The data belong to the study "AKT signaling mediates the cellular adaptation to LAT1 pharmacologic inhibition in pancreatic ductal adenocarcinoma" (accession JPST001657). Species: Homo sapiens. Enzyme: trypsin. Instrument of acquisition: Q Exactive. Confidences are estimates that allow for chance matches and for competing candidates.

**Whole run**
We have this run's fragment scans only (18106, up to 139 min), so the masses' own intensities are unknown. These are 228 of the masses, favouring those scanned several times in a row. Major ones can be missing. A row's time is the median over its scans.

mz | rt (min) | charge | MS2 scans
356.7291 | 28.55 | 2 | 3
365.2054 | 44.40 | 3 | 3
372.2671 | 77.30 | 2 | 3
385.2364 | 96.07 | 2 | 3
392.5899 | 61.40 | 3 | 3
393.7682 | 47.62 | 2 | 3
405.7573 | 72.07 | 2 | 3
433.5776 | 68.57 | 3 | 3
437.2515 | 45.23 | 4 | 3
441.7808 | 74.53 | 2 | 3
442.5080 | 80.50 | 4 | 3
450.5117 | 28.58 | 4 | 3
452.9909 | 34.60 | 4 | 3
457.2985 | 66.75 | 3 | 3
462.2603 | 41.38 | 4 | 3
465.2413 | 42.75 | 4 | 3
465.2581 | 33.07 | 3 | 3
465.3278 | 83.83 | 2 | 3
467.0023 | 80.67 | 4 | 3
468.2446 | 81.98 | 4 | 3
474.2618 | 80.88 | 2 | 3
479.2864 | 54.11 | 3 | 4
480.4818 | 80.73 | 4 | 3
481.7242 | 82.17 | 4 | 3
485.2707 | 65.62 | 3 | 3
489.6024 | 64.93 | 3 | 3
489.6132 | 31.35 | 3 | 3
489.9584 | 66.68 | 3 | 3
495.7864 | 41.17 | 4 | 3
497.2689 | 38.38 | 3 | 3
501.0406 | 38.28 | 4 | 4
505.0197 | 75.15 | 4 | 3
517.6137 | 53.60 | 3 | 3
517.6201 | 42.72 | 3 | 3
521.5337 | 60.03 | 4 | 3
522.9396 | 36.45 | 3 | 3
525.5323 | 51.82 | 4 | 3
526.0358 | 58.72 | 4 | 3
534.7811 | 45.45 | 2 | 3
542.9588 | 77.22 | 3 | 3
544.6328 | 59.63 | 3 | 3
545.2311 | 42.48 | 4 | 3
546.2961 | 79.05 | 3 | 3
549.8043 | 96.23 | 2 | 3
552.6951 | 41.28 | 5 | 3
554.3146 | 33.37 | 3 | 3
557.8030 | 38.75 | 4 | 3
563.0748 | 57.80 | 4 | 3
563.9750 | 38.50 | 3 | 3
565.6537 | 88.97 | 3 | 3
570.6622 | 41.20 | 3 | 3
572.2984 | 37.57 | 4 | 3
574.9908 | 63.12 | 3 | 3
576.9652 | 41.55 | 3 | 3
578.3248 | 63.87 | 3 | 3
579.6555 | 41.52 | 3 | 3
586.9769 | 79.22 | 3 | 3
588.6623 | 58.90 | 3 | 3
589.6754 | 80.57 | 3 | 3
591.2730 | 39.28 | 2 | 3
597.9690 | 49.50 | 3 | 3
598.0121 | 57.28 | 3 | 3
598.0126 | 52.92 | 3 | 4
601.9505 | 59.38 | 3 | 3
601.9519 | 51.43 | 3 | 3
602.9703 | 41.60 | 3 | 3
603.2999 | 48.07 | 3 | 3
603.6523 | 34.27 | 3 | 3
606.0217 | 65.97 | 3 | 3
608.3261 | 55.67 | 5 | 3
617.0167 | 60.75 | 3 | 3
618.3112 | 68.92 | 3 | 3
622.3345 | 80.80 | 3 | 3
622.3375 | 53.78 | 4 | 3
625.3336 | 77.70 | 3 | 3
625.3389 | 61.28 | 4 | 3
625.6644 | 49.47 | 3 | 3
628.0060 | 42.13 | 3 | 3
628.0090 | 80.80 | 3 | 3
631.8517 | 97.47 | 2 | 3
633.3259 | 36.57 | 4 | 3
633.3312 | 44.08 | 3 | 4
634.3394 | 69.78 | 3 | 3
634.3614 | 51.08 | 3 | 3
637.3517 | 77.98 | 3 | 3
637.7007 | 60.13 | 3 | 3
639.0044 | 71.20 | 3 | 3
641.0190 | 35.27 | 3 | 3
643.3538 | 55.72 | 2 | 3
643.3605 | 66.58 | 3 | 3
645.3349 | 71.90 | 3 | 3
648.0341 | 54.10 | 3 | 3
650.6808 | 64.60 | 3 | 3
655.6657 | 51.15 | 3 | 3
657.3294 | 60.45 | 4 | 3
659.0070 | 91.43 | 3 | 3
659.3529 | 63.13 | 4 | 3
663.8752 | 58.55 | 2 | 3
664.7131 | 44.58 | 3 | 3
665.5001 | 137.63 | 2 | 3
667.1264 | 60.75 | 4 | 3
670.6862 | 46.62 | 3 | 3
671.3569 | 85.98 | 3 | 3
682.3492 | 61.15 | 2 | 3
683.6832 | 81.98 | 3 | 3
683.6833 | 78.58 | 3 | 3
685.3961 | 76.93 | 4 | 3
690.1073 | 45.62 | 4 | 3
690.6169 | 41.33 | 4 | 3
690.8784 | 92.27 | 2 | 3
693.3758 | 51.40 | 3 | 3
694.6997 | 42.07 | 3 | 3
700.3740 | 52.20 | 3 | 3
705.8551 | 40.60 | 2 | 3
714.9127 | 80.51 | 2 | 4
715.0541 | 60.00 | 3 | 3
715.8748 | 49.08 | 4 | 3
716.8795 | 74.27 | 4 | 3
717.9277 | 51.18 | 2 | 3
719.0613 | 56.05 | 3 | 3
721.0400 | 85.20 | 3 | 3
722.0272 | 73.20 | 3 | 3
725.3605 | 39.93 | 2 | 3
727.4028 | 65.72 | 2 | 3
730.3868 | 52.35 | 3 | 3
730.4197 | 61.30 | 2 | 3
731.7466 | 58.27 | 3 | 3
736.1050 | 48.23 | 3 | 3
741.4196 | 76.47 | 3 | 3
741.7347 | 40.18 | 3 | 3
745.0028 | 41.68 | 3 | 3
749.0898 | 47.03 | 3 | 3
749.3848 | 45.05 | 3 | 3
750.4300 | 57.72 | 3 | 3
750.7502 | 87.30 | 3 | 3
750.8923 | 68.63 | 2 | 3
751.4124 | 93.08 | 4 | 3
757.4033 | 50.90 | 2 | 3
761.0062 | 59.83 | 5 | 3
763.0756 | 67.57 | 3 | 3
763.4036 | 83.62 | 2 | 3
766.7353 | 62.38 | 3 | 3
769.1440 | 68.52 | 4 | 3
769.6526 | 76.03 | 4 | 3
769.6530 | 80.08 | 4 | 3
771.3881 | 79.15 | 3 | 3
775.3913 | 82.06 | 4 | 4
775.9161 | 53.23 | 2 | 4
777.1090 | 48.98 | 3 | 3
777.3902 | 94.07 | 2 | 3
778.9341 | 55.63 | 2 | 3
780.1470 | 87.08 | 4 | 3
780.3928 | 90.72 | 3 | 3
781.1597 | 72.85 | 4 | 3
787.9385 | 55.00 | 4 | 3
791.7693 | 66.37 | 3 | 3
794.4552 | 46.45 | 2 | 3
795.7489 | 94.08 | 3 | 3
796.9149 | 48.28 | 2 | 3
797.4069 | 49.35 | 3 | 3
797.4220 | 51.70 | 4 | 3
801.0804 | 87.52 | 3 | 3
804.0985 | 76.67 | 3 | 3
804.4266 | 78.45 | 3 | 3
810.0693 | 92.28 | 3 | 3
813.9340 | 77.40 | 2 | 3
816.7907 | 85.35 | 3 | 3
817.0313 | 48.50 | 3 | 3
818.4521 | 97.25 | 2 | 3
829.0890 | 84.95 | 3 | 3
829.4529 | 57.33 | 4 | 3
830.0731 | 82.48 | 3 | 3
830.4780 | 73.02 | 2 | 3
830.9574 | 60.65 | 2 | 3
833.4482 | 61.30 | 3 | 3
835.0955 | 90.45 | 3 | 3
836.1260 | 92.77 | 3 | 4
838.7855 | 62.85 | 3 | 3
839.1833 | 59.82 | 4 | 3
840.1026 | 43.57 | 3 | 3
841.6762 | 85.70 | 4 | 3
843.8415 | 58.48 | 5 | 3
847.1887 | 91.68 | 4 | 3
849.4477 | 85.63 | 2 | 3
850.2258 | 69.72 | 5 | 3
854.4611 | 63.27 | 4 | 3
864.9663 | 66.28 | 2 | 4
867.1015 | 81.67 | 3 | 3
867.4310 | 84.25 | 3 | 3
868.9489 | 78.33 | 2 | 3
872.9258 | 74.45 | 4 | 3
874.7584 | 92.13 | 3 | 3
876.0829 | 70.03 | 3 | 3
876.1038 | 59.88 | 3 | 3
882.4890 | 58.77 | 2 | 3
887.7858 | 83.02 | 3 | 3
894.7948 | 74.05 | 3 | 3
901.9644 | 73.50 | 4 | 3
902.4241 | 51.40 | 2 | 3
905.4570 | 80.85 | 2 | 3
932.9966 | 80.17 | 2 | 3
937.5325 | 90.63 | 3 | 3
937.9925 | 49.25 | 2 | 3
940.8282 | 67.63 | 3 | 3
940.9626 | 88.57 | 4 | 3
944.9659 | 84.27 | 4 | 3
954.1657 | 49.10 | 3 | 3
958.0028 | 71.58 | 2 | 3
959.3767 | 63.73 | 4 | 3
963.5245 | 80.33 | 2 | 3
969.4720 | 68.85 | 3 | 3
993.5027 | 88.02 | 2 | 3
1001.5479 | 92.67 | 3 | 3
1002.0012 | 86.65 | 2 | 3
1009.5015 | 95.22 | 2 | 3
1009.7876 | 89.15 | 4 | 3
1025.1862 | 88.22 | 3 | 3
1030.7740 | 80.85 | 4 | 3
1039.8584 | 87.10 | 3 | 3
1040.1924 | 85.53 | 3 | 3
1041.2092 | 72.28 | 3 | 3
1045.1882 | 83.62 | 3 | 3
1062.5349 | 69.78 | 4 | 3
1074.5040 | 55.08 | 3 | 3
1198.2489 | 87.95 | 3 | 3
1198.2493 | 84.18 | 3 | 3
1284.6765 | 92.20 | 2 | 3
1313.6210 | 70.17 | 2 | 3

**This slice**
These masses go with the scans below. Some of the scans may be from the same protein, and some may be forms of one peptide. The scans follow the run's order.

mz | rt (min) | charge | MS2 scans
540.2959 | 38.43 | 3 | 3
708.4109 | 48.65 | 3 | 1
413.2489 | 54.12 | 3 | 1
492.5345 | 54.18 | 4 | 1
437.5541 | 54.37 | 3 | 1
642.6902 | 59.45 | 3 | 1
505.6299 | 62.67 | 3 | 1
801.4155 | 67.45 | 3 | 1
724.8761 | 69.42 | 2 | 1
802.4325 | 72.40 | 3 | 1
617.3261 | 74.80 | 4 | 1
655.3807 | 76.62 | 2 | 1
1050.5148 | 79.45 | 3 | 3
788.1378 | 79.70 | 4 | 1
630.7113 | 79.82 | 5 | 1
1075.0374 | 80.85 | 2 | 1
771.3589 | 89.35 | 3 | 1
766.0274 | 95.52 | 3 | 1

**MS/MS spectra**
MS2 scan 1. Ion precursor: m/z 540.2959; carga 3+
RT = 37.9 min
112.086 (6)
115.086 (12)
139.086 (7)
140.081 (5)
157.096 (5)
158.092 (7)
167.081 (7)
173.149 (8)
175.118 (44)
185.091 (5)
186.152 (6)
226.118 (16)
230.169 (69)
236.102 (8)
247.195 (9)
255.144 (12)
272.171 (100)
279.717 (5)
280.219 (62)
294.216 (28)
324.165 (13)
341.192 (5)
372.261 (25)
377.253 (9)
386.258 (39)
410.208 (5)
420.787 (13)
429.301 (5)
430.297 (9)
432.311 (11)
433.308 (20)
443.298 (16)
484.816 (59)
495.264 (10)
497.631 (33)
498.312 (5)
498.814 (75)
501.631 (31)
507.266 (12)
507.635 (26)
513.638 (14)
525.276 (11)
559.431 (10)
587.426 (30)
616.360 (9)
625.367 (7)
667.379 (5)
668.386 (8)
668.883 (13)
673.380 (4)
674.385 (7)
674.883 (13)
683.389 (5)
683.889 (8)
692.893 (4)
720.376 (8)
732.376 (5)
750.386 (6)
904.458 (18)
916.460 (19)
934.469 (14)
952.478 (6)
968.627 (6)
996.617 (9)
Proposed peptide: [TMT6plex]-K[TMT6plex]PSPQPSS[Phospho]PR
Certainty: confident, 98%
Close rivals: none found
What each peak is: immonium R-NH3 = 112.086, internal PS-CO = 157.096, y1-NH3 = 158.092, internal PS-H2O = 167.081, y1 = 175.118, internal PS = 185.091, internal PQ = 226.118, tag ion = 230.169, y2-NH3 = 255.144, y2 = 272.171, b1++ = 294.216, y3-H3PO4 = 341.192, b3-H2O++ = 377.253, b3++ = 386.258, b5++ = 498.814, prec-H3PO4+++ = 507.635, y5-H3PO4 = 525.276, a1 = 559.431, b1 = 587.426, b8-H3PO4++ = 625.367, y7-H3PO4 = 750.386, y9-H3PO4 = 934.469, a5 = 968.627, b5 = 996.617

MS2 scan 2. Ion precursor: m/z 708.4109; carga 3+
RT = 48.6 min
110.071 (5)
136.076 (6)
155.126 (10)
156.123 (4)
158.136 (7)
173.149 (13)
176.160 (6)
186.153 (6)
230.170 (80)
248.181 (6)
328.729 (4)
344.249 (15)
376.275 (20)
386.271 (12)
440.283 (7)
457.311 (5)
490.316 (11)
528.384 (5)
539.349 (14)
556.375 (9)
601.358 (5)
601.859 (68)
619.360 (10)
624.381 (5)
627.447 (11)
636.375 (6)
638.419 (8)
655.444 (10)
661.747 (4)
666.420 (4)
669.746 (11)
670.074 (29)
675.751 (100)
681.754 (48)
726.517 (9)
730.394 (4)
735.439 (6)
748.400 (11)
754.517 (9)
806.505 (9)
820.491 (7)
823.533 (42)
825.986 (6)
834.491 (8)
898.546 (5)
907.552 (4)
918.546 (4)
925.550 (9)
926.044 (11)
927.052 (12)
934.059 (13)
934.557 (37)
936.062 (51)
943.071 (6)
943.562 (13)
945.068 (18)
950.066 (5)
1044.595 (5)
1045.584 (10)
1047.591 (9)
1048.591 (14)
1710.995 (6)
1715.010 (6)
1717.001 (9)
Proposed peptide: [TMT6plex]-RAVVVS[Phospho]PK[TMT6plex]EENK[TMT6plex]
Certainty: confident, 99%
Close rivals: none found
What each peak is: tag ion = 230.170, y1 = 376.275, b1 = 386.271, b2-NH3 = 440.283, b2 = 457.311, y2 = 490.316, a3 = 528.384, b3-NH3 = 539.349, b3 = 556.375, y3-H2O = 601.358, y6++ = 601.859, y3 = 619.360, a4 = 627.447, y7-H3PO4++ = 636.375, b4-NH3 = 638.419, b4 = 655.444, prec-H3PO4+++ = 675.751, a5 = 726.517, y4-H2O = 730.394, y9-H3PO4++ = 735.439, y4 = 748.400, b5 = 754.517, y11-H3PO4++ = 820.491, b6-H3PO4 = 823.533

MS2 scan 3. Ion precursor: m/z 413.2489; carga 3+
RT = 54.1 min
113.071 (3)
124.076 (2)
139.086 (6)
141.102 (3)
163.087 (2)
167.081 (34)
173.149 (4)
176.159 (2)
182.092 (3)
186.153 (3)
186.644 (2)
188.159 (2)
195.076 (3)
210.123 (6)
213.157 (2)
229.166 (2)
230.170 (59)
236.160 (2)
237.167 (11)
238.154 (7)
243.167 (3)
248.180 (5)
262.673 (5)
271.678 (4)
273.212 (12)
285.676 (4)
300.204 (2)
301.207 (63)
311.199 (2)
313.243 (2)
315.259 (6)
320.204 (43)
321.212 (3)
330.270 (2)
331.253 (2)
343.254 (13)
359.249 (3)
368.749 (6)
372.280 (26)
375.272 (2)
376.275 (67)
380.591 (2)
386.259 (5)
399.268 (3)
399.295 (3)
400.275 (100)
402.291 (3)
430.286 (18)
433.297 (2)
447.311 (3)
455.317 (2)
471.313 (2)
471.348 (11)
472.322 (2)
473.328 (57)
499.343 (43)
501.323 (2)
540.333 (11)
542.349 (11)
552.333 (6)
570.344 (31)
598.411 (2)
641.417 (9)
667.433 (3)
Proposed peptide: [TMT6plex]-AVVVS[Phospho]PK[TMT6plex]
Certainty: confident, 99%
Close rivals: none found
What each peak is: tag ion = 230.170, y2++ = 237.167, y3-H3PO4++ = 271.678, a1 = 273.212, b1 = 301.207, y4-H3PO4++ = 321.212, y1-NH3 = 359.249, a2 = 372.280, y1 = 376.275, prec-H3PO4+++ = 380.591, b2 = 400.275, y2-H2O = 455.317, a3 = 471.348, y2 = 473.328, b3 = 499.343, y3-H3PO4 = 542.349, b4 = 598.411, y4-H3PO4 = 641.417, b5-H3PO4 = 667.433

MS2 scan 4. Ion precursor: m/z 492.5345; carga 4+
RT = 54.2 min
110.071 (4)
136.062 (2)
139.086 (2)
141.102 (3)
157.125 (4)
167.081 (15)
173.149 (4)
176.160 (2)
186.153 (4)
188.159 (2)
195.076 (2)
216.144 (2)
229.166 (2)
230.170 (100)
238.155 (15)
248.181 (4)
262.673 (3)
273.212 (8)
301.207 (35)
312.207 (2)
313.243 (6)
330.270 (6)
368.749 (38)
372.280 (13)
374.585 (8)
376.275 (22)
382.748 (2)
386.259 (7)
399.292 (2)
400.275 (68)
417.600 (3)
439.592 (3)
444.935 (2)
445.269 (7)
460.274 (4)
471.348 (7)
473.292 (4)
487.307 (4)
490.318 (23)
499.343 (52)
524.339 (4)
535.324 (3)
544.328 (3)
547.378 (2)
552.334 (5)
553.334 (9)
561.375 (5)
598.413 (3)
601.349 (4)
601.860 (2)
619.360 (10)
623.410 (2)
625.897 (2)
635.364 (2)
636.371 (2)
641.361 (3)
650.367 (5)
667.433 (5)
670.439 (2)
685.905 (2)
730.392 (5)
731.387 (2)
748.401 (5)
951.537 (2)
Against scan 2, the neutral mass is about 156.10 Da lighter. Shared peaks include that scan's y1, y2, y3, y4 and y6++. Moved by the same mass: that scan's b2 to 301.207 (b1 here), b3 to 400.275 (b2 here), b4 to 499.343 (b3 here), b5 to 598.413 (b4 here).
Proposed peptide: [TMT6plex]-AVVVS[Phospho]PK[TMT6plex]EENK[TMT6plex]
Certainty: confident, 99%
Close rivals: none found
What each peak is: tag ion = 230.170, a1 = 273.212, b1 = 301.207, a2 = 372.280, y1 = 376.275, b2 = 400.275, a3 = 471.348, y2-NH3 = 473.292, internal K[TMT6plex]E = 487.307, y2 = 490.318, b3 = 499.343, y5-H2O++ = 544.328, y5++ = 553.334, b7-H3PO4++ = 561.375, b4 = 598.413, y3-H2O = 601.349, y6++ = 601.860, y3 = 619.360, b8-H3PO4++ = 625.897, y7-H3PO4++ = 636.371, b5-H3PO4 = 667.433, y8-H3PO4++ = 685.905, y4-H2O = 730.392, y4 = 748.401

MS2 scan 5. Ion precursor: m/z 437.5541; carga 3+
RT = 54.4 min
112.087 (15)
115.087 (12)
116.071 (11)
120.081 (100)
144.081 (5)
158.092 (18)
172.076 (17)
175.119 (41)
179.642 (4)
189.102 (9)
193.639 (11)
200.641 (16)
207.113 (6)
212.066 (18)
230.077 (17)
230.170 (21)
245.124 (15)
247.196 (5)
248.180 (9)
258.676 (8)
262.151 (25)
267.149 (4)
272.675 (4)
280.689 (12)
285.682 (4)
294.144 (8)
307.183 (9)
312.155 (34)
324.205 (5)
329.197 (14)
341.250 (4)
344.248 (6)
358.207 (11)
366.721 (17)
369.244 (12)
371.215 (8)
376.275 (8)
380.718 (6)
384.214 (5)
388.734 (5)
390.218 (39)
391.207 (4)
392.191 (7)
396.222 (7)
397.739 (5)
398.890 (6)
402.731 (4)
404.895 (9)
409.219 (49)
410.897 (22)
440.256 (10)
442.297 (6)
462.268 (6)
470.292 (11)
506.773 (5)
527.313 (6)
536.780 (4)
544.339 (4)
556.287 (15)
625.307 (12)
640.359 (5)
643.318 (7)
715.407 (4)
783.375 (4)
Proposed peptide: [TMT6plex]-RTT[Phospho]SFFSR
Certainty: likely, 70%
Close rivals: [TMT6plex]-RTTS[Phospho]FFSR [unlikely, 15%]; [TMT6plex]-RT[Phospho]TSFFSR [unlikely, 10%]
What each peak is for the first candidate: immonium R-NH3 = 112.087, immonium F = 120.081, y1-NH3 = 158.092, y1 = 175.119, b1++ = 193.639, tag ion = 230.170, y2-NH3 = 245.124, y2 = 262.151, b3-H3PO4++ = 285.682, b4-H3PO4++ = 329.197, y3-H2O = 391.207, y3-NH3 = 392.191, b5-H3PO4++ = 402.731, prec-H3PO4+++ = 404.895, y3 = 409.219, b2-NH3 = 470.292, y4 = 556.287, y5-H2O = 625.307, y5 = 643.318

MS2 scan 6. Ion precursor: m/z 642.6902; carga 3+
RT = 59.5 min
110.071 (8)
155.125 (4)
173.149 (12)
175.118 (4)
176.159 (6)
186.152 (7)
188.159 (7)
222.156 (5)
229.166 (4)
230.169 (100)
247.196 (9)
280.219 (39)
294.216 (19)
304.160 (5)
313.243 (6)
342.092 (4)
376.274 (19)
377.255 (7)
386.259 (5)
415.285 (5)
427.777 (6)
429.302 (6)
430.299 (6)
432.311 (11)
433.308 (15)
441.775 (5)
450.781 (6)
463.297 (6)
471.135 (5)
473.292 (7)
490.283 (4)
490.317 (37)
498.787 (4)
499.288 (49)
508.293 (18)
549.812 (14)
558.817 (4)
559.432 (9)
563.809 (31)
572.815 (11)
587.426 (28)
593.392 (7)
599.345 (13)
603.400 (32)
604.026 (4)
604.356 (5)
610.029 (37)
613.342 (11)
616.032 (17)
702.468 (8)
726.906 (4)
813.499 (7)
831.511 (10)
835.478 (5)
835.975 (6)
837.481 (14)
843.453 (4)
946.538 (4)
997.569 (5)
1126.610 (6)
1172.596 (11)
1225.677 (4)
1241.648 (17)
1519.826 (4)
Proposed peptide: [TMT6plex]-K[TMT6plex]PS[Phospho]EDEVLNK[TMT6plex]
Certainty: confident, 99%
Close rivals: none found
What each peak is: tag ion = 230.169, b1++ = 294.216, y1 = 376.274, b3-H3PO4++ = 377.255, b4-H3PO4++ = 441.775, y2-NH3 = 473.292, y2 = 490.317, b5-H3PO4++ = 499.288, a1 = 559.432, b6-H3PO4++ = 563.809, b1 = 587.426, y3 = 603.400, prec-H3PO4+++ = 610.029, b7-H3PO4++ = 613.342, y4 = 702.468, b9-H3PO4++ = 726.906, y5-H2O = 813.499, y5 = 831.511, y6 = 946.538, b5-H3PO4 = 997.569, b6-H3PO4 = 1126.610, b7-H3PO4 = 1225.677, y9-H3PO4 = 1241.648

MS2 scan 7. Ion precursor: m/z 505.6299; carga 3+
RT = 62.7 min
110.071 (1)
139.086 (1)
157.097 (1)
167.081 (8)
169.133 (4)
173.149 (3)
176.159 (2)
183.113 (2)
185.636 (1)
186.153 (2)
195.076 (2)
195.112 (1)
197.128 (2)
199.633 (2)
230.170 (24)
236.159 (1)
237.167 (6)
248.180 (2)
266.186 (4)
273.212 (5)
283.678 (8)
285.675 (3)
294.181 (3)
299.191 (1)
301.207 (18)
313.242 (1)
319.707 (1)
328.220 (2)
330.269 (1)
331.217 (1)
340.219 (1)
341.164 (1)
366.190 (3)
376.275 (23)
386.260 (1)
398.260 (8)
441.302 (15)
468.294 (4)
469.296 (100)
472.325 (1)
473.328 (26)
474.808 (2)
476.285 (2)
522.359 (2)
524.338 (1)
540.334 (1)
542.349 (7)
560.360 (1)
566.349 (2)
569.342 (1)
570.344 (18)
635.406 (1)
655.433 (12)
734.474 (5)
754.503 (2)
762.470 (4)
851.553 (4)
Proposed peptide: [TMT6plex]-APAPPVLS[Phospho]PK[TMT6plex]
Certainty: confident, 99%
Close rivals: none found
What each peak is: internal PV-CO = 169.133, internal PP = 195.112, internal PV = 197.128, tag ion = 230.170, y2++ = 237.167, a1 = 273.212, internal PPV = 294.181, b1 = 301.207, y4-H3PO4++ = 328.220, y1 = 376.275, b2 = 398.260, a3 = 441.302, b3 = 469.296, y2 = 473.328, y7-H3PO4++ = 474.808, y3-H3PO4 = 542.349, b4 = 566.349, y4-H3PO4 = 655.433, a6 = 734.474, y5-H3PO4 = 754.503, b6 = 762.470, y6-H3PO4 = 851.553

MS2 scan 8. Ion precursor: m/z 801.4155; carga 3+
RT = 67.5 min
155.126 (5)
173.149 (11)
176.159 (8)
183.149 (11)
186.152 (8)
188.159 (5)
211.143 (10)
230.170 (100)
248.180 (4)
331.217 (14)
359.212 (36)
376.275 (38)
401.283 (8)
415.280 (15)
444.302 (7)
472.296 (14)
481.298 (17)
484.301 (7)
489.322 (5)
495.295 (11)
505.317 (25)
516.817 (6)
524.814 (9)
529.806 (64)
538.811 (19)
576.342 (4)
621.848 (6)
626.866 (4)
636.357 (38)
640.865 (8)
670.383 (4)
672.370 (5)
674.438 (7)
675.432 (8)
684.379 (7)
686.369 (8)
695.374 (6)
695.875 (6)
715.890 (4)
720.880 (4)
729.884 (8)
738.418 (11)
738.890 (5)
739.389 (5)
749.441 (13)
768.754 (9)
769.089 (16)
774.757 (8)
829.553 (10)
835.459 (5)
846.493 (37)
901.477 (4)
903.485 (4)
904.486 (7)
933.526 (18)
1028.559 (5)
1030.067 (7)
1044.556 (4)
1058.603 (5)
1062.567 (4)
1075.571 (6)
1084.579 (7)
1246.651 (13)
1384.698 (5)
Proposed peptide: [TMT6plex]-EIK[TMT6plex]C[Carbamidomethyl]S[Phospho]PSESPLMEK[TMT6plex]
Certainty: probable, 95%
Close rivals: none found
What each peak is: internal PL-CO = 183.149, internal PL = 211.143, tag ion = 230.170, a1 = 331.217, b1 = 359.212, y1 = 376.275, b3++ = 415.280, a2 = 444.302, b2 = 472.296, b4++ = 495.295, y2 = 505.317, b5-H3PO4++ = 529.806, b7-H3PO4++ = 621.848, y3 = 636.357, b8-H3PO4++ = 686.369, b9-H3PO4++ = 729.884, y4 = 749.441, prec-H3PO4+++ = 768.754, prec-H3PO4+++ isotope = 769.089, b3 = 829.553, y5 = 846.493, y6 = 933.526, y7-H2O = 1044.556, b5-H3PO4 = 1058.603, y7 = 1062.567, y9 = 1246.651

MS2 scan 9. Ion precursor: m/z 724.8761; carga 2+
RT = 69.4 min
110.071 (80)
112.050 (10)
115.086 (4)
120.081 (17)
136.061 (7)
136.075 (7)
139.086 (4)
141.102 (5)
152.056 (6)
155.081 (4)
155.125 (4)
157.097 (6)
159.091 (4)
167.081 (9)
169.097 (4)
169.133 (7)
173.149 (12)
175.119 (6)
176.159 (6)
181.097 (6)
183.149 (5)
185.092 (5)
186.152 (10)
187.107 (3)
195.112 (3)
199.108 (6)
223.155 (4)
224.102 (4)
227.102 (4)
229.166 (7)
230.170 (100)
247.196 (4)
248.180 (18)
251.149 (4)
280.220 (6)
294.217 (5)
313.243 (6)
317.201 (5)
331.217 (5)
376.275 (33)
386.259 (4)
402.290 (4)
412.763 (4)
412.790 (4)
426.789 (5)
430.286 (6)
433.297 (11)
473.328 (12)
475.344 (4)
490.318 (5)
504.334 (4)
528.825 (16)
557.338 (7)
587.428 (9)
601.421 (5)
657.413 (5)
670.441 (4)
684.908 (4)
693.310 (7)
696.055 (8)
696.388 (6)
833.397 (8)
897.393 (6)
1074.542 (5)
Proposed peptide: [TMT6plex]-TVADT[Phospho]FEK[TMT6plex]
Certainty: unlikely, 30%
Close rivals: none found
What each peak is: immonium F = 120.081, tag ion = 230.170, b1 = 331.217, y1 = 376.275, a2 = 402.290, b2 = 430.286, a3 = 473.328, y4 = 833.397

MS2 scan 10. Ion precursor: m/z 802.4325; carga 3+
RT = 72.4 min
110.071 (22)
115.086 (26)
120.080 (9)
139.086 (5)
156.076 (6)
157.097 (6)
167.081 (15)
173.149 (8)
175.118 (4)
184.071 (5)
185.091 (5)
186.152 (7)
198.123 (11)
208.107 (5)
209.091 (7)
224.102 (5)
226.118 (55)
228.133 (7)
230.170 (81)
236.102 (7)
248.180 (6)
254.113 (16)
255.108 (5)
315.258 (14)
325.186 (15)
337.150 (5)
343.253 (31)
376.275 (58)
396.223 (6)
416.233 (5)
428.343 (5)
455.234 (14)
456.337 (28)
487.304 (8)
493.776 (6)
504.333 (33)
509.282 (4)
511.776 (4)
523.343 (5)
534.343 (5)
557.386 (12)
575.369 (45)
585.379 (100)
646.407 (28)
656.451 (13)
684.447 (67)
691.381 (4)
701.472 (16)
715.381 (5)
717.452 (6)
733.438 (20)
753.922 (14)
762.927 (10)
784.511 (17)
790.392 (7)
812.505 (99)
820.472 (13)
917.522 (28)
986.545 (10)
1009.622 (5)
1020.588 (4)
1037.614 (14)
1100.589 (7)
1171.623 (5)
Proposed peptide: [TMT6plex]-LLEVQPQVANS[Phospho]PSSAAQK[TMT6plex]
Certainty: confident, 99%
Close rivals: none found
What each peak is: internal PS-CO = 157.097, internal PS-H2O = 167.081, internal PS = 185.091, internal QP-CO = 198.123, internal QP = 226.118, internal VQ = 228.133, tag ion = 230.170, a1 = 315.258, internal VQP = 325.186, b1 = 343.253, y1 = 376.275, internal PQVA = 396.223, a2 = 428.343, b2 = 456.337, y2-NH3 = 487.304, y8-H3PO4++ = 493.776, y2 = 504.333, a3 = 557.386, y3 = 575.369, b3 = 585.379, y4 = 646.407, a4 = 656.451, b4 = 684.447, y5 = 733.438, a5 = 784.511, b5 = 812.505, y6 = 820.472, y7 = 917.522, y8-H3PO4 = 986.545, a7 = 1009.622, b7-NH3 = 1020.588, b7 = 1037.614, y9-H3PO4 = 1100.589, y10-H3PO4 = 1171.623

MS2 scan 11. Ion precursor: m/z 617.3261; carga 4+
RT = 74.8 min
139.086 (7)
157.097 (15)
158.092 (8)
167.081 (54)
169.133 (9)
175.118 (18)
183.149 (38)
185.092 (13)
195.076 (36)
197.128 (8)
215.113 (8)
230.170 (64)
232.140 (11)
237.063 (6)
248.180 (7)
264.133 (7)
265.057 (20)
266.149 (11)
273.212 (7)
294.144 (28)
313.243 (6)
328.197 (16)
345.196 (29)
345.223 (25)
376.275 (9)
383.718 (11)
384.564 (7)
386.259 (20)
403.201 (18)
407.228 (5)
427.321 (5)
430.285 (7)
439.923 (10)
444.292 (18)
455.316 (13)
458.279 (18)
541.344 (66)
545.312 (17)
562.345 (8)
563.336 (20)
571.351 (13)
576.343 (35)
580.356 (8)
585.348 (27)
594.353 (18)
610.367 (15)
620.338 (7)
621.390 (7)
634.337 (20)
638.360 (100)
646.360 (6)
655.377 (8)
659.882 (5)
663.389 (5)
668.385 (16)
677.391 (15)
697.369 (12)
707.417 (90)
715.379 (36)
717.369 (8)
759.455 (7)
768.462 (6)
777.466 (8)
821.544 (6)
Proposed peptide: [TMT6plex]-DLSTS[Phospho]PK[TMT6plex]PSPIPS[Phospho]PVLGR
Certainty: probable, 85%
Close rivals: [TMT6plex]-DLSTSPK[TMT6plex]PS[Phospho]PIPS[Phospho]PVLGR [unlikely, 10%]
What each peak is for the first candidate: internal PS-CO = 157.097, y1-NH3 = 158.092, internal PS-H2O = 167.081, internal PV-CO = 169.133, y1 = 175.118, internal PS = 185.092, internal PV = 197.128, y2-NH3 = 215.113, tag ion = 230.170, y2 = 232.140, internal S[Phospho]P-CO = 237.063, internal S[Phospho]P = 265.057, y3-NH3 = 328.197, b1 = 345.196, y3 = 345.223, y7++ = 403.201, internal PK[TMT6plex]-CO = 427.321, a2 = 430.285, y4 = 444.292, internal PK[TMT6plex] = 455.316, b2 = 458.279, y5 = 541.344, b3 = 545.312, b7-H3PO4++ = 585.348, y6-H3PO4 = 610.367, b7++ = 634.337, b4 = 646.360, b9-H3PO4++ = 677.391, y7-H3PO4 = 707.417, b5-H3PO4 = 715.379, b9-H2O++ = 717.369

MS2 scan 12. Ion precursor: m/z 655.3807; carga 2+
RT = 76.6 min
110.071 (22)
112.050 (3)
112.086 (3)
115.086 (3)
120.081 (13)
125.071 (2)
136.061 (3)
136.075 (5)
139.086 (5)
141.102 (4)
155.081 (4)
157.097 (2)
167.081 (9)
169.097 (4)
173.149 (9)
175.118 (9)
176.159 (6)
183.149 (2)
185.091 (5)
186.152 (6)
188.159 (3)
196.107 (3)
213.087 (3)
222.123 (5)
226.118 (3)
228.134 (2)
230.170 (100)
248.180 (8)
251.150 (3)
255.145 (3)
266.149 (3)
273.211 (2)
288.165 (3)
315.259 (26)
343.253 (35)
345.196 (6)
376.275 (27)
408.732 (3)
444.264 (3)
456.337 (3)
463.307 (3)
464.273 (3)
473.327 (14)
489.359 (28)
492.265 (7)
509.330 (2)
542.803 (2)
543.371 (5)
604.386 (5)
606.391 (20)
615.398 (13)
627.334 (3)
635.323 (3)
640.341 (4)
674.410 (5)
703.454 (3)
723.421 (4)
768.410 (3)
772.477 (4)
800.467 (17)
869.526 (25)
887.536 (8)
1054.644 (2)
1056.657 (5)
Proposed peptide: [TMT6plex]-LPS[Phospho]VDLK[TMT6plex]
Certainty: confident, 99%
Close rivals: none found
What each peak is: tag ion = 230.170, a1 = 315.259, b1 = 343.253, y1 = 376.275, y2 = 489.359, b3-H3PO4 = 509.330, y3 = 604.386, prec-H3PO4++ = 606.391, y4 = 703.454, b5-H3PO4 = 723.421, y5-H3PO4 = 772.477, y6-H3PO4 = 869.526

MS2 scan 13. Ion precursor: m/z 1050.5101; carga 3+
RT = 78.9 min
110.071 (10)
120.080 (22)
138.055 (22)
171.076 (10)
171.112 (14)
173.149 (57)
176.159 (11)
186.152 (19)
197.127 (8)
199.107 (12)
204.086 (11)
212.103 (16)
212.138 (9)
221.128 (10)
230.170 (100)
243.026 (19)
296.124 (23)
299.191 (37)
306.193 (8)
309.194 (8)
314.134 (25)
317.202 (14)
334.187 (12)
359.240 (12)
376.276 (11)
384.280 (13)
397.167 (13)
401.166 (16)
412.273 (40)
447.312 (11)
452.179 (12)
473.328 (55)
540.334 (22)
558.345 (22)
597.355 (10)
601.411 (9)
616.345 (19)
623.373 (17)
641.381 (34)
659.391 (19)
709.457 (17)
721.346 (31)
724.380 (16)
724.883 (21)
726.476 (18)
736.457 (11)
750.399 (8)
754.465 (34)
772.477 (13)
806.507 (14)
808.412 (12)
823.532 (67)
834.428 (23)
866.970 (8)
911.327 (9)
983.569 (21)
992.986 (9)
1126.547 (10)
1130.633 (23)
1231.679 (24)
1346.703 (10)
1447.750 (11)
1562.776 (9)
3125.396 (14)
Proposed peptide: [TMT6plex]-SLQTLPT[Phospho]DSSTFDTDTFC[Carbamidomethyl]PPRPK[TMT6plex]
Certainty: likely, 80%
Close rivals: [TMT6plex]-S[Phospho]LQTLPTDSSTFDTDTFC[Carbamidomethyl]PPRPK[TMT6plex] [unlikely, 10%]
What each peak is for the first candidate: immonium F = 120.080, tag ion = 230.170, b1 = 317.202, y1 = 376.276, y5++ = 412.273, y2 = 473.328, b3-H2O = 540.334, b3 = 558.345, y8++ = 616.345, b4-H2O = 641.381, b4 = 659.391, y4-NH3 = 709.457, y10++ = 724.380, y10++ isotope = 724.883, y4 = 726.476, b5-H2O = 754.465, b5 = 772.477, y5-NH3 = 806.507, y5 = 823.532, y6 = 983.569, y15++ = 992.986, y7 = 1130.633, y8 = 1231.679, y9 = 1346.703, y10 = 1447.750, y11 = 1562.776

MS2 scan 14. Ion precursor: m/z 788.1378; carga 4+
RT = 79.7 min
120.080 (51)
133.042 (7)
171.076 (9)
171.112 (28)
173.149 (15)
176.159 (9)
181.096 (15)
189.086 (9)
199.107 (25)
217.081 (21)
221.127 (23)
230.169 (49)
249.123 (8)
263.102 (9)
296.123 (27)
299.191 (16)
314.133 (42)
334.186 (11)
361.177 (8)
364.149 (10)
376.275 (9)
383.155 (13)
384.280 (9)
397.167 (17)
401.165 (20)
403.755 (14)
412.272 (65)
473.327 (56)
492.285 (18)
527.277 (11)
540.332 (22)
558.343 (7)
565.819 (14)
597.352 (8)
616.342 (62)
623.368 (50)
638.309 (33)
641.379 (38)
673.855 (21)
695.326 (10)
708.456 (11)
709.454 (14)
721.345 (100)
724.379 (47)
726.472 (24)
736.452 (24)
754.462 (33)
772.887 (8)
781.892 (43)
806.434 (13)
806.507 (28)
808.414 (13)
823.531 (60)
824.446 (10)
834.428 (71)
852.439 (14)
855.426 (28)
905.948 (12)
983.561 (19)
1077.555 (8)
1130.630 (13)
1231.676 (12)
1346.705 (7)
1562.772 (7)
Proposed peptide: [TMT6plex]-S[Phospho]LQTLPTDSSTFDTDTFC[Carbamidomethyl]PPRPK[TMT6plex]
Certainty: confident, 99%
Close rivals: none found
What each peak is: immonium F = 120.080, immonium C(cam) = 133.042, internal ST-H2O = 171.076, internal PT-CO = 171.112, internal PT-H2O = 181.096, internal ST = 189.086, internal PT = 199.107, internal TD = 217.081, internal TF-CO = 221.127, tag ion = 230.169, internal TF = 249.123, internal FD = 263.102, internal PTD-H2O = 296.123, internal PTD = 314.133, internal TFD = 364.149, y1 = 376.275, b1 = 397.167, internal PTDS = 401.165, y5-NH3++ = 403.755, y5++ = 412.272, y2 = 473.327, y6++ = 492.285, b3-H3PO4 = 540.332, y7++ = 565.819, y8++ = 616.342, b3 = 638.309, b4-H3PO4 = 641.379, y9++ = 673.855, y4-NH3 = 709.454, b4-H2O = 721.345, y10++ = 724.379, b5-H3PO4 = 754.462, y11-H2O++ = 772.887, y11++ = 781.892, y5-NH3 = 806.507, y5 = 823.531, a5 = 824.446, b5-H2O = 834.428, b5 = 852.439, y12++ = 855.426, y13++ = 905.948, y6 = 983.561, y7 = 1130.630, y8 = 1231.676, y9 = 1346.705, y11 = 1562.772

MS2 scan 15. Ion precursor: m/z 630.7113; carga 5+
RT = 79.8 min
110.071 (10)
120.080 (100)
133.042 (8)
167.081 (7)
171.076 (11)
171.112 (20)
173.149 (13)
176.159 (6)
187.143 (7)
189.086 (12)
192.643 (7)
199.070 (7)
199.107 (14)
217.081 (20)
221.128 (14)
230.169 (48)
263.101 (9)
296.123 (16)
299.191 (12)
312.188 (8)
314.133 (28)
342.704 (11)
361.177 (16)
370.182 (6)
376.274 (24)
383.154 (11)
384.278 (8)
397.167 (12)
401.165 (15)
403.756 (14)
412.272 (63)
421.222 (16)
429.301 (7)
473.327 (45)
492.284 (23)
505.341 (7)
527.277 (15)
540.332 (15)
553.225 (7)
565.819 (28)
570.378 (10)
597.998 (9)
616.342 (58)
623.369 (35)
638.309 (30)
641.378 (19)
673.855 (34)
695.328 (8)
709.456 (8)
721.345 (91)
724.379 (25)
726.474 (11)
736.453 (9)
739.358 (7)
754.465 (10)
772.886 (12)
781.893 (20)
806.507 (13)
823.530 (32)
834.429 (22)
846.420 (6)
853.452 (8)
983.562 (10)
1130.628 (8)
The same neutral mass as scan 14, at another charge and at about the same time. Recurring here: that scan's y6, y6++, y7, y7++, y8++, y9++, y10++ and y11++.
Proposed peptide: [TMT6plex]-S[Phospho]LQTLPTDSSTFDTDTFC[Carbamidomethyl]PPRPK[TMT6plex]
Certainty: confident, 99%
Close rivals: none found
What each peak is: immonium F = 120.080, immonium C(cam) = 133.042, internal ST-H2O = 171.076, internal PT-CO = 171.112, internal ST = 189.086, internal TD-H2O = 199.070, internal PT = 199.107, internal TD = 217.081, tag ion = 230.169, internal FD = 263.101, internal PTD-H2O = 296.123, internal TLP = 312.188, internal PTD = 314.133, y1 = 376.274, b1 = 397.167, internal PTDS = 401.165, y5-NH3++ = 403.756, y5++ = 412.272, y2 = 473.327, y6++ = 492.284, b3-H3PO4 = 540.332, y7++ = 565.819, y8++ = 616.342, b3 = 638.309, b4-H3PO4 = 641.378, y9++ = 673.855, y4-NH3 = 709.456, b4-H2O = 721.345, y10++ = 724.379, y4 = 726.474, b4 = 739.358, b5-H3PO4 = 754.465, y11-H2O++ = 772.886, y11++ = 781.893, y5-NH3 = 806.507, y5 = 823.530, b5-H2O = 834.429, y12-H2O++ = 846.420, y6 = 983.562, y7 = 1130.628

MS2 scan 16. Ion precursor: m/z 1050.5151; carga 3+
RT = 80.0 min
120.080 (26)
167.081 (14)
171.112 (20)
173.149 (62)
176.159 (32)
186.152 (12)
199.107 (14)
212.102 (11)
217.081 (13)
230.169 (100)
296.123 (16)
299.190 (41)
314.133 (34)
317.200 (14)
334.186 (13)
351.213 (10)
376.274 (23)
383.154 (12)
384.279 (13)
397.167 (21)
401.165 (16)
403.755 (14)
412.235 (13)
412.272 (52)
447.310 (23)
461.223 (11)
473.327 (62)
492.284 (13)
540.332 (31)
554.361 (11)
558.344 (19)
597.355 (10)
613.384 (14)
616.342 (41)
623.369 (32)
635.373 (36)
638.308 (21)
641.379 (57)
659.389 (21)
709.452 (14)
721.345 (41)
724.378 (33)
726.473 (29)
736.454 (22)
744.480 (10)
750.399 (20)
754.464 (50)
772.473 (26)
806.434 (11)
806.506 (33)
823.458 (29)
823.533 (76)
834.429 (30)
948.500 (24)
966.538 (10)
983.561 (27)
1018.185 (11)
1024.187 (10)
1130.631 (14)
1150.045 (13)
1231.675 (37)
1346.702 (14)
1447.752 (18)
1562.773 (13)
The same neutral mass as scan 14, in a different charge state and at about the same time. Recurring here: scan 14's y6, y6++, y7, y8, y8++, y9, y10++ and y11.
Proposed peptide: [TMT6plex]-S[Phospho]LQTLPTDSSTFDTDTFC[Carbamidomethyl]PPRPK[TMT6plex]
Certainty: probable, 85%
Close rivals: [TMT6plex]-SLQTLPT[Phospho]DSSTFDTDTFC[Carbamidomethyl]PPRPK[TMT6plex] [unlikely, 5%]
What each peak is for the first candidate: immonium F = 120.080, internal PT-CO = 171.112, internal PT = 199.107, internal TD = 217.081, tag ion = 230.169, internal PTD-H2O = 296.123, internal PTD = 314.133, internal PPR = 351.213, y1 = 376.274, b1 = 397.167, internal PTDS = 401.165, y5-NH3++ = 403.755, y5++ = 412.272, y2 = 473.327, y6++ = 492.284, b3-H3PO4 = 540.332, y8++ = 616.342, b3 = 638.308, b4-H3PO4 = 641.379, y4-NH3 = 709.452, b4-H2O = 721.345, y10++ = 724.378, y4 = 726.473, b5-H3PO4 = 754.464, y5-NH3 = 806.506, y5 = 823.533, b5-H2O = 834.429, y6-NH3 = 966.538, y6 = 983.561, y7 = 1130.631, y8 = 1231.675, y9 = 1346.702, y10 = 1447.752, y11 = 1562.773

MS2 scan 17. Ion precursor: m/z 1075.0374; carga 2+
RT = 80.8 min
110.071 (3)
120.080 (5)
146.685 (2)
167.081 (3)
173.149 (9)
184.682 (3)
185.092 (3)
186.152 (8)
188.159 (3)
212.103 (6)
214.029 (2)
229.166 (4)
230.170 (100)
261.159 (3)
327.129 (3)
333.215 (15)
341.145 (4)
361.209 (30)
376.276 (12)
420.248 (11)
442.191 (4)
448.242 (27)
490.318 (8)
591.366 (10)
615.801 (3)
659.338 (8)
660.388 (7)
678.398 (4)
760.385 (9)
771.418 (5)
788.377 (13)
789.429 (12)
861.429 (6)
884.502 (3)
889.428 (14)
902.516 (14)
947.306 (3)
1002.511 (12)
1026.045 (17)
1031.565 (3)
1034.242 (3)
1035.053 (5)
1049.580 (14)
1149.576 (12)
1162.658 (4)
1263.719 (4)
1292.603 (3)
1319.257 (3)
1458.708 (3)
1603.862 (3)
Proposed peptide: [TMT6plex]-MSPNETLFLES[Phospho]TNK[TMT6plex]
Certainty: confident, 98%
Close rivals: none found
What each peak is: immonium F = 120.080, internal SP-H2O = 167.081, internal SP = 185.092, internal PN = 212.103, tag ion = 230.170, internal LF = 261.159, a1 = 333.215, internal PNE = 341.145, b1 = 361.209, y1 = 376.276, a2 = 420.248, internal PNET = 442.191, b2 = 448.242, y2 = 490.318, y3 = 591.366, b4 = 659.338, y4-H3PO4 = 660.388, a5 = 760.385, b5 = 788.377, y5-H3PO4 = 789.429, a6 = 861.429, b6 = 889.428, y6-H3PO4 = 902.516, b7 = 1002.511, prec-H3PO4++ = 1026.045, y7-H3PO4 = 1049.580, b8 = 1149.576, y8-H3PO4 = 1162.658, y9-H3PO4 = 1263.719, y12-H3PO4 = 1603.862

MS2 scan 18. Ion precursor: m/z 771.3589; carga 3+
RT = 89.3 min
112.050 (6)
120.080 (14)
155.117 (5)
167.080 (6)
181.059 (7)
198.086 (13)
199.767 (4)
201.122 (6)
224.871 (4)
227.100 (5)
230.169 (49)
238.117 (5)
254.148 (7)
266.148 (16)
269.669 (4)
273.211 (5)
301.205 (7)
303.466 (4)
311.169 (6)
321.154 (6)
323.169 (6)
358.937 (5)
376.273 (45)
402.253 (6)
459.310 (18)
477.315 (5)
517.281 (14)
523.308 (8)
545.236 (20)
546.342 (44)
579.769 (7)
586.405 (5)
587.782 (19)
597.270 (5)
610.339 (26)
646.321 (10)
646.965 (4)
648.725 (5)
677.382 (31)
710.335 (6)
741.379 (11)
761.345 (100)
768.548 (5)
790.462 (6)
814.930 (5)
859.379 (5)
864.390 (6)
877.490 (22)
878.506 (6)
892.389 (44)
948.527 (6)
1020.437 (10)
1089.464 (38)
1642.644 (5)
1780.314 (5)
Proposed peptide: [TMT6plex]-ATDEDMQS[Phospho]LASLMSM[Oxidation]K[TMT6plex]
Certainty: probable, 95%
Close rivals: none found
What each peak is: internal SL = 201.122, tag ion = 230.169, a1 = 273.211, b1 = 301.205, y1 = 376.273, b2 = 402.253, y2-CH4SO = 459.310, b3 = 517.281, y2 = 523.308, y3-CH4SO = 546.342, y3 = 610.339, b4 = 646.321, y4-CH4SO = 677.382, y4 = 741.379, b5 = 761.345, y5-CH4SO = 790.462, a6 = 864.390, y6-CH4SO = 877.490, b6 = 892.389, y7-CH4SO = 948.527, b7 = 1020.437, b8-H3PO4 = 1089.464

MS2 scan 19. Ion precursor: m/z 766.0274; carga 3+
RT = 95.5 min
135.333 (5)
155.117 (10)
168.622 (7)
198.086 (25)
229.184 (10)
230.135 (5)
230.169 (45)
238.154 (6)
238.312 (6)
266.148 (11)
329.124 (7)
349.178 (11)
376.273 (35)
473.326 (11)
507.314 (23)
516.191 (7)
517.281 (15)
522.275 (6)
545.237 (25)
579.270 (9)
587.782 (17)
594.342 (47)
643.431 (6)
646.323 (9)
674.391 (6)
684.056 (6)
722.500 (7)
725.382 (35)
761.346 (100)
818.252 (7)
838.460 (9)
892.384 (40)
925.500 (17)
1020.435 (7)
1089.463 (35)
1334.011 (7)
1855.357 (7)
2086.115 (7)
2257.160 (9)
Relative to scan 18, the neutral mass is about 15.99 Da lighter. The peaks in common include that scan's b3, b4, b5, b6, b7 and y1. Shifted by that mass: scan 18's y2 to 507.314, y3 to 594.342, y4 to 725.382.
Proposed peptide: [TMT6plex]-ATDEDMQS[Phospho]LASLMSMK[TMT6plex]
Certainty: confident, 99%
Close rivals: none found
What each peak is: tag ion = 230.169, y1 = 376.273, y2 = 507.314, b3 = 517.281, y3 = 594.342, b4 = 646.323, y4 = 725.382, b5 = 761.346, y5 = 838.460, b6 = 892.384, y6 = 925.500, b7 = 1020.435, b8-H3PO4 = 1089.463

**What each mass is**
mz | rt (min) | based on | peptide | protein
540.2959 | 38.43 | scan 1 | [TMT6plex]-K[TMT6plex]PSPQPSS[Phospho]PR | CCNK
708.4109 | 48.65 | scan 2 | [TMT6plex]-RAVVVS[Phospho]PK[TMT6plex]EENK[TMT6plex] | CCNK
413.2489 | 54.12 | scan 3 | [TMT6plex]-AVVVS[Phospho]PK[TMT6plex] | CCNK (or a close relative)
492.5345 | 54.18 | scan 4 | [TMT6plex]-AVVVS[Phospho]PK[TMT6plex]EENK[TMT6plex] | CCNK
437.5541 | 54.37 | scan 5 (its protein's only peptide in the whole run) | [TMT6plex]-RTT[Phospho]SFFSR (site uncertain) | FRMD8 (rests on one peptide)
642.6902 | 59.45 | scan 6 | [TMT6plex]-K[TMT6plex]PS[Phospho]EDEVLNK[TMT6plex] | EHBP1
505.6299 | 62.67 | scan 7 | [TMT6plex]-APAPPVLS[Phospho]PK[TMT6plex] | EHBP1
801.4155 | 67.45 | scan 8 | [TMT6plex]-EIK[TMT6plex]C[Carbamidomethyl]S[Phospho]PSESPLMEK[TMT6plex] | SLC20A1
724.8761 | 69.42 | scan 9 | [TMT6plex]-TVADT[Phospho]FEK[TMT6plex] (only a guess) | MIEF1, if the peptide is right
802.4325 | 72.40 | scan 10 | [TMT6plex]-LLEVQPQVANS[Phospho]PSSAAQK[TMT6plex] | EHBP1
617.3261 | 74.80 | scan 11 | [TMT6plex]-DLSTS[Phospho]PK[TMT6plex]PSPIPS[Phospho]PVLGR (site uncertain) | EHBP1
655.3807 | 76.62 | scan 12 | [TMT6plex]-LPS[Phospho]VDLK[TMT6plex] | SLC20A1
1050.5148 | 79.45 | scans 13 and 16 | [TMT6plex]-S[Phospho]LQTLPTDSSTFDTDTFC[Carbamidomethyl]PPRPK[TMT6plex] (site uncertain) | MIEF1
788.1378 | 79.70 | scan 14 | [TMT6plex]-S[Phospho]LQTLPTDSSTFDTDTFC[Carbamidomethyl]PPRPK[TMT6plex] | MIEF1
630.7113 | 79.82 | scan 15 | [TMT6plex]-S[Phospho]LQTLPTDSSTFDTDTFC[Carbamidomethyl]PPRPK[TMT6plex] | MIEF1
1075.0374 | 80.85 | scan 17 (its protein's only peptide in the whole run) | [TMT6plex]-MSPNETLFLES[Phospho]TNK[TMT6plex] | RRAGC (or a close relative) (rests on one peptide)
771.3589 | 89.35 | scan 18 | [TMT6plex]-ATDEDMQS[Phospho]LASLMSM[Oxidation]K[TMT6plex] | EHBP1
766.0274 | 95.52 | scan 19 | [TMT6plex]-ATDEDMQS[Phospho]LASLMSMK[TMT6plex] | EHBP1

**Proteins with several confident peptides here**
- Scans 1, 2, 3 and 4: 4 peptides of Cyclin-K (CCNK, O75909). These scans cover residues 322-331 and 335-346 of its 580 residues. 1 of the peptides could also come from a close relative.
- Scans 6, 7, 10, 11, 18 and 19: 5 peptides of EH domain-binding protein 1 (EHBP1, Q8NDI1). These scans cover residues 164-179, 401-410, 424-441, 954-971 and 1056-1065 of its 1231 residues.
- Scans 8 and 12: 2 peptides of Sodium-dependent phosphate transporter 1 (SLC20A1, Q8WUM9). These scans cover residues 261-274 and 333-339 of its 679 residues.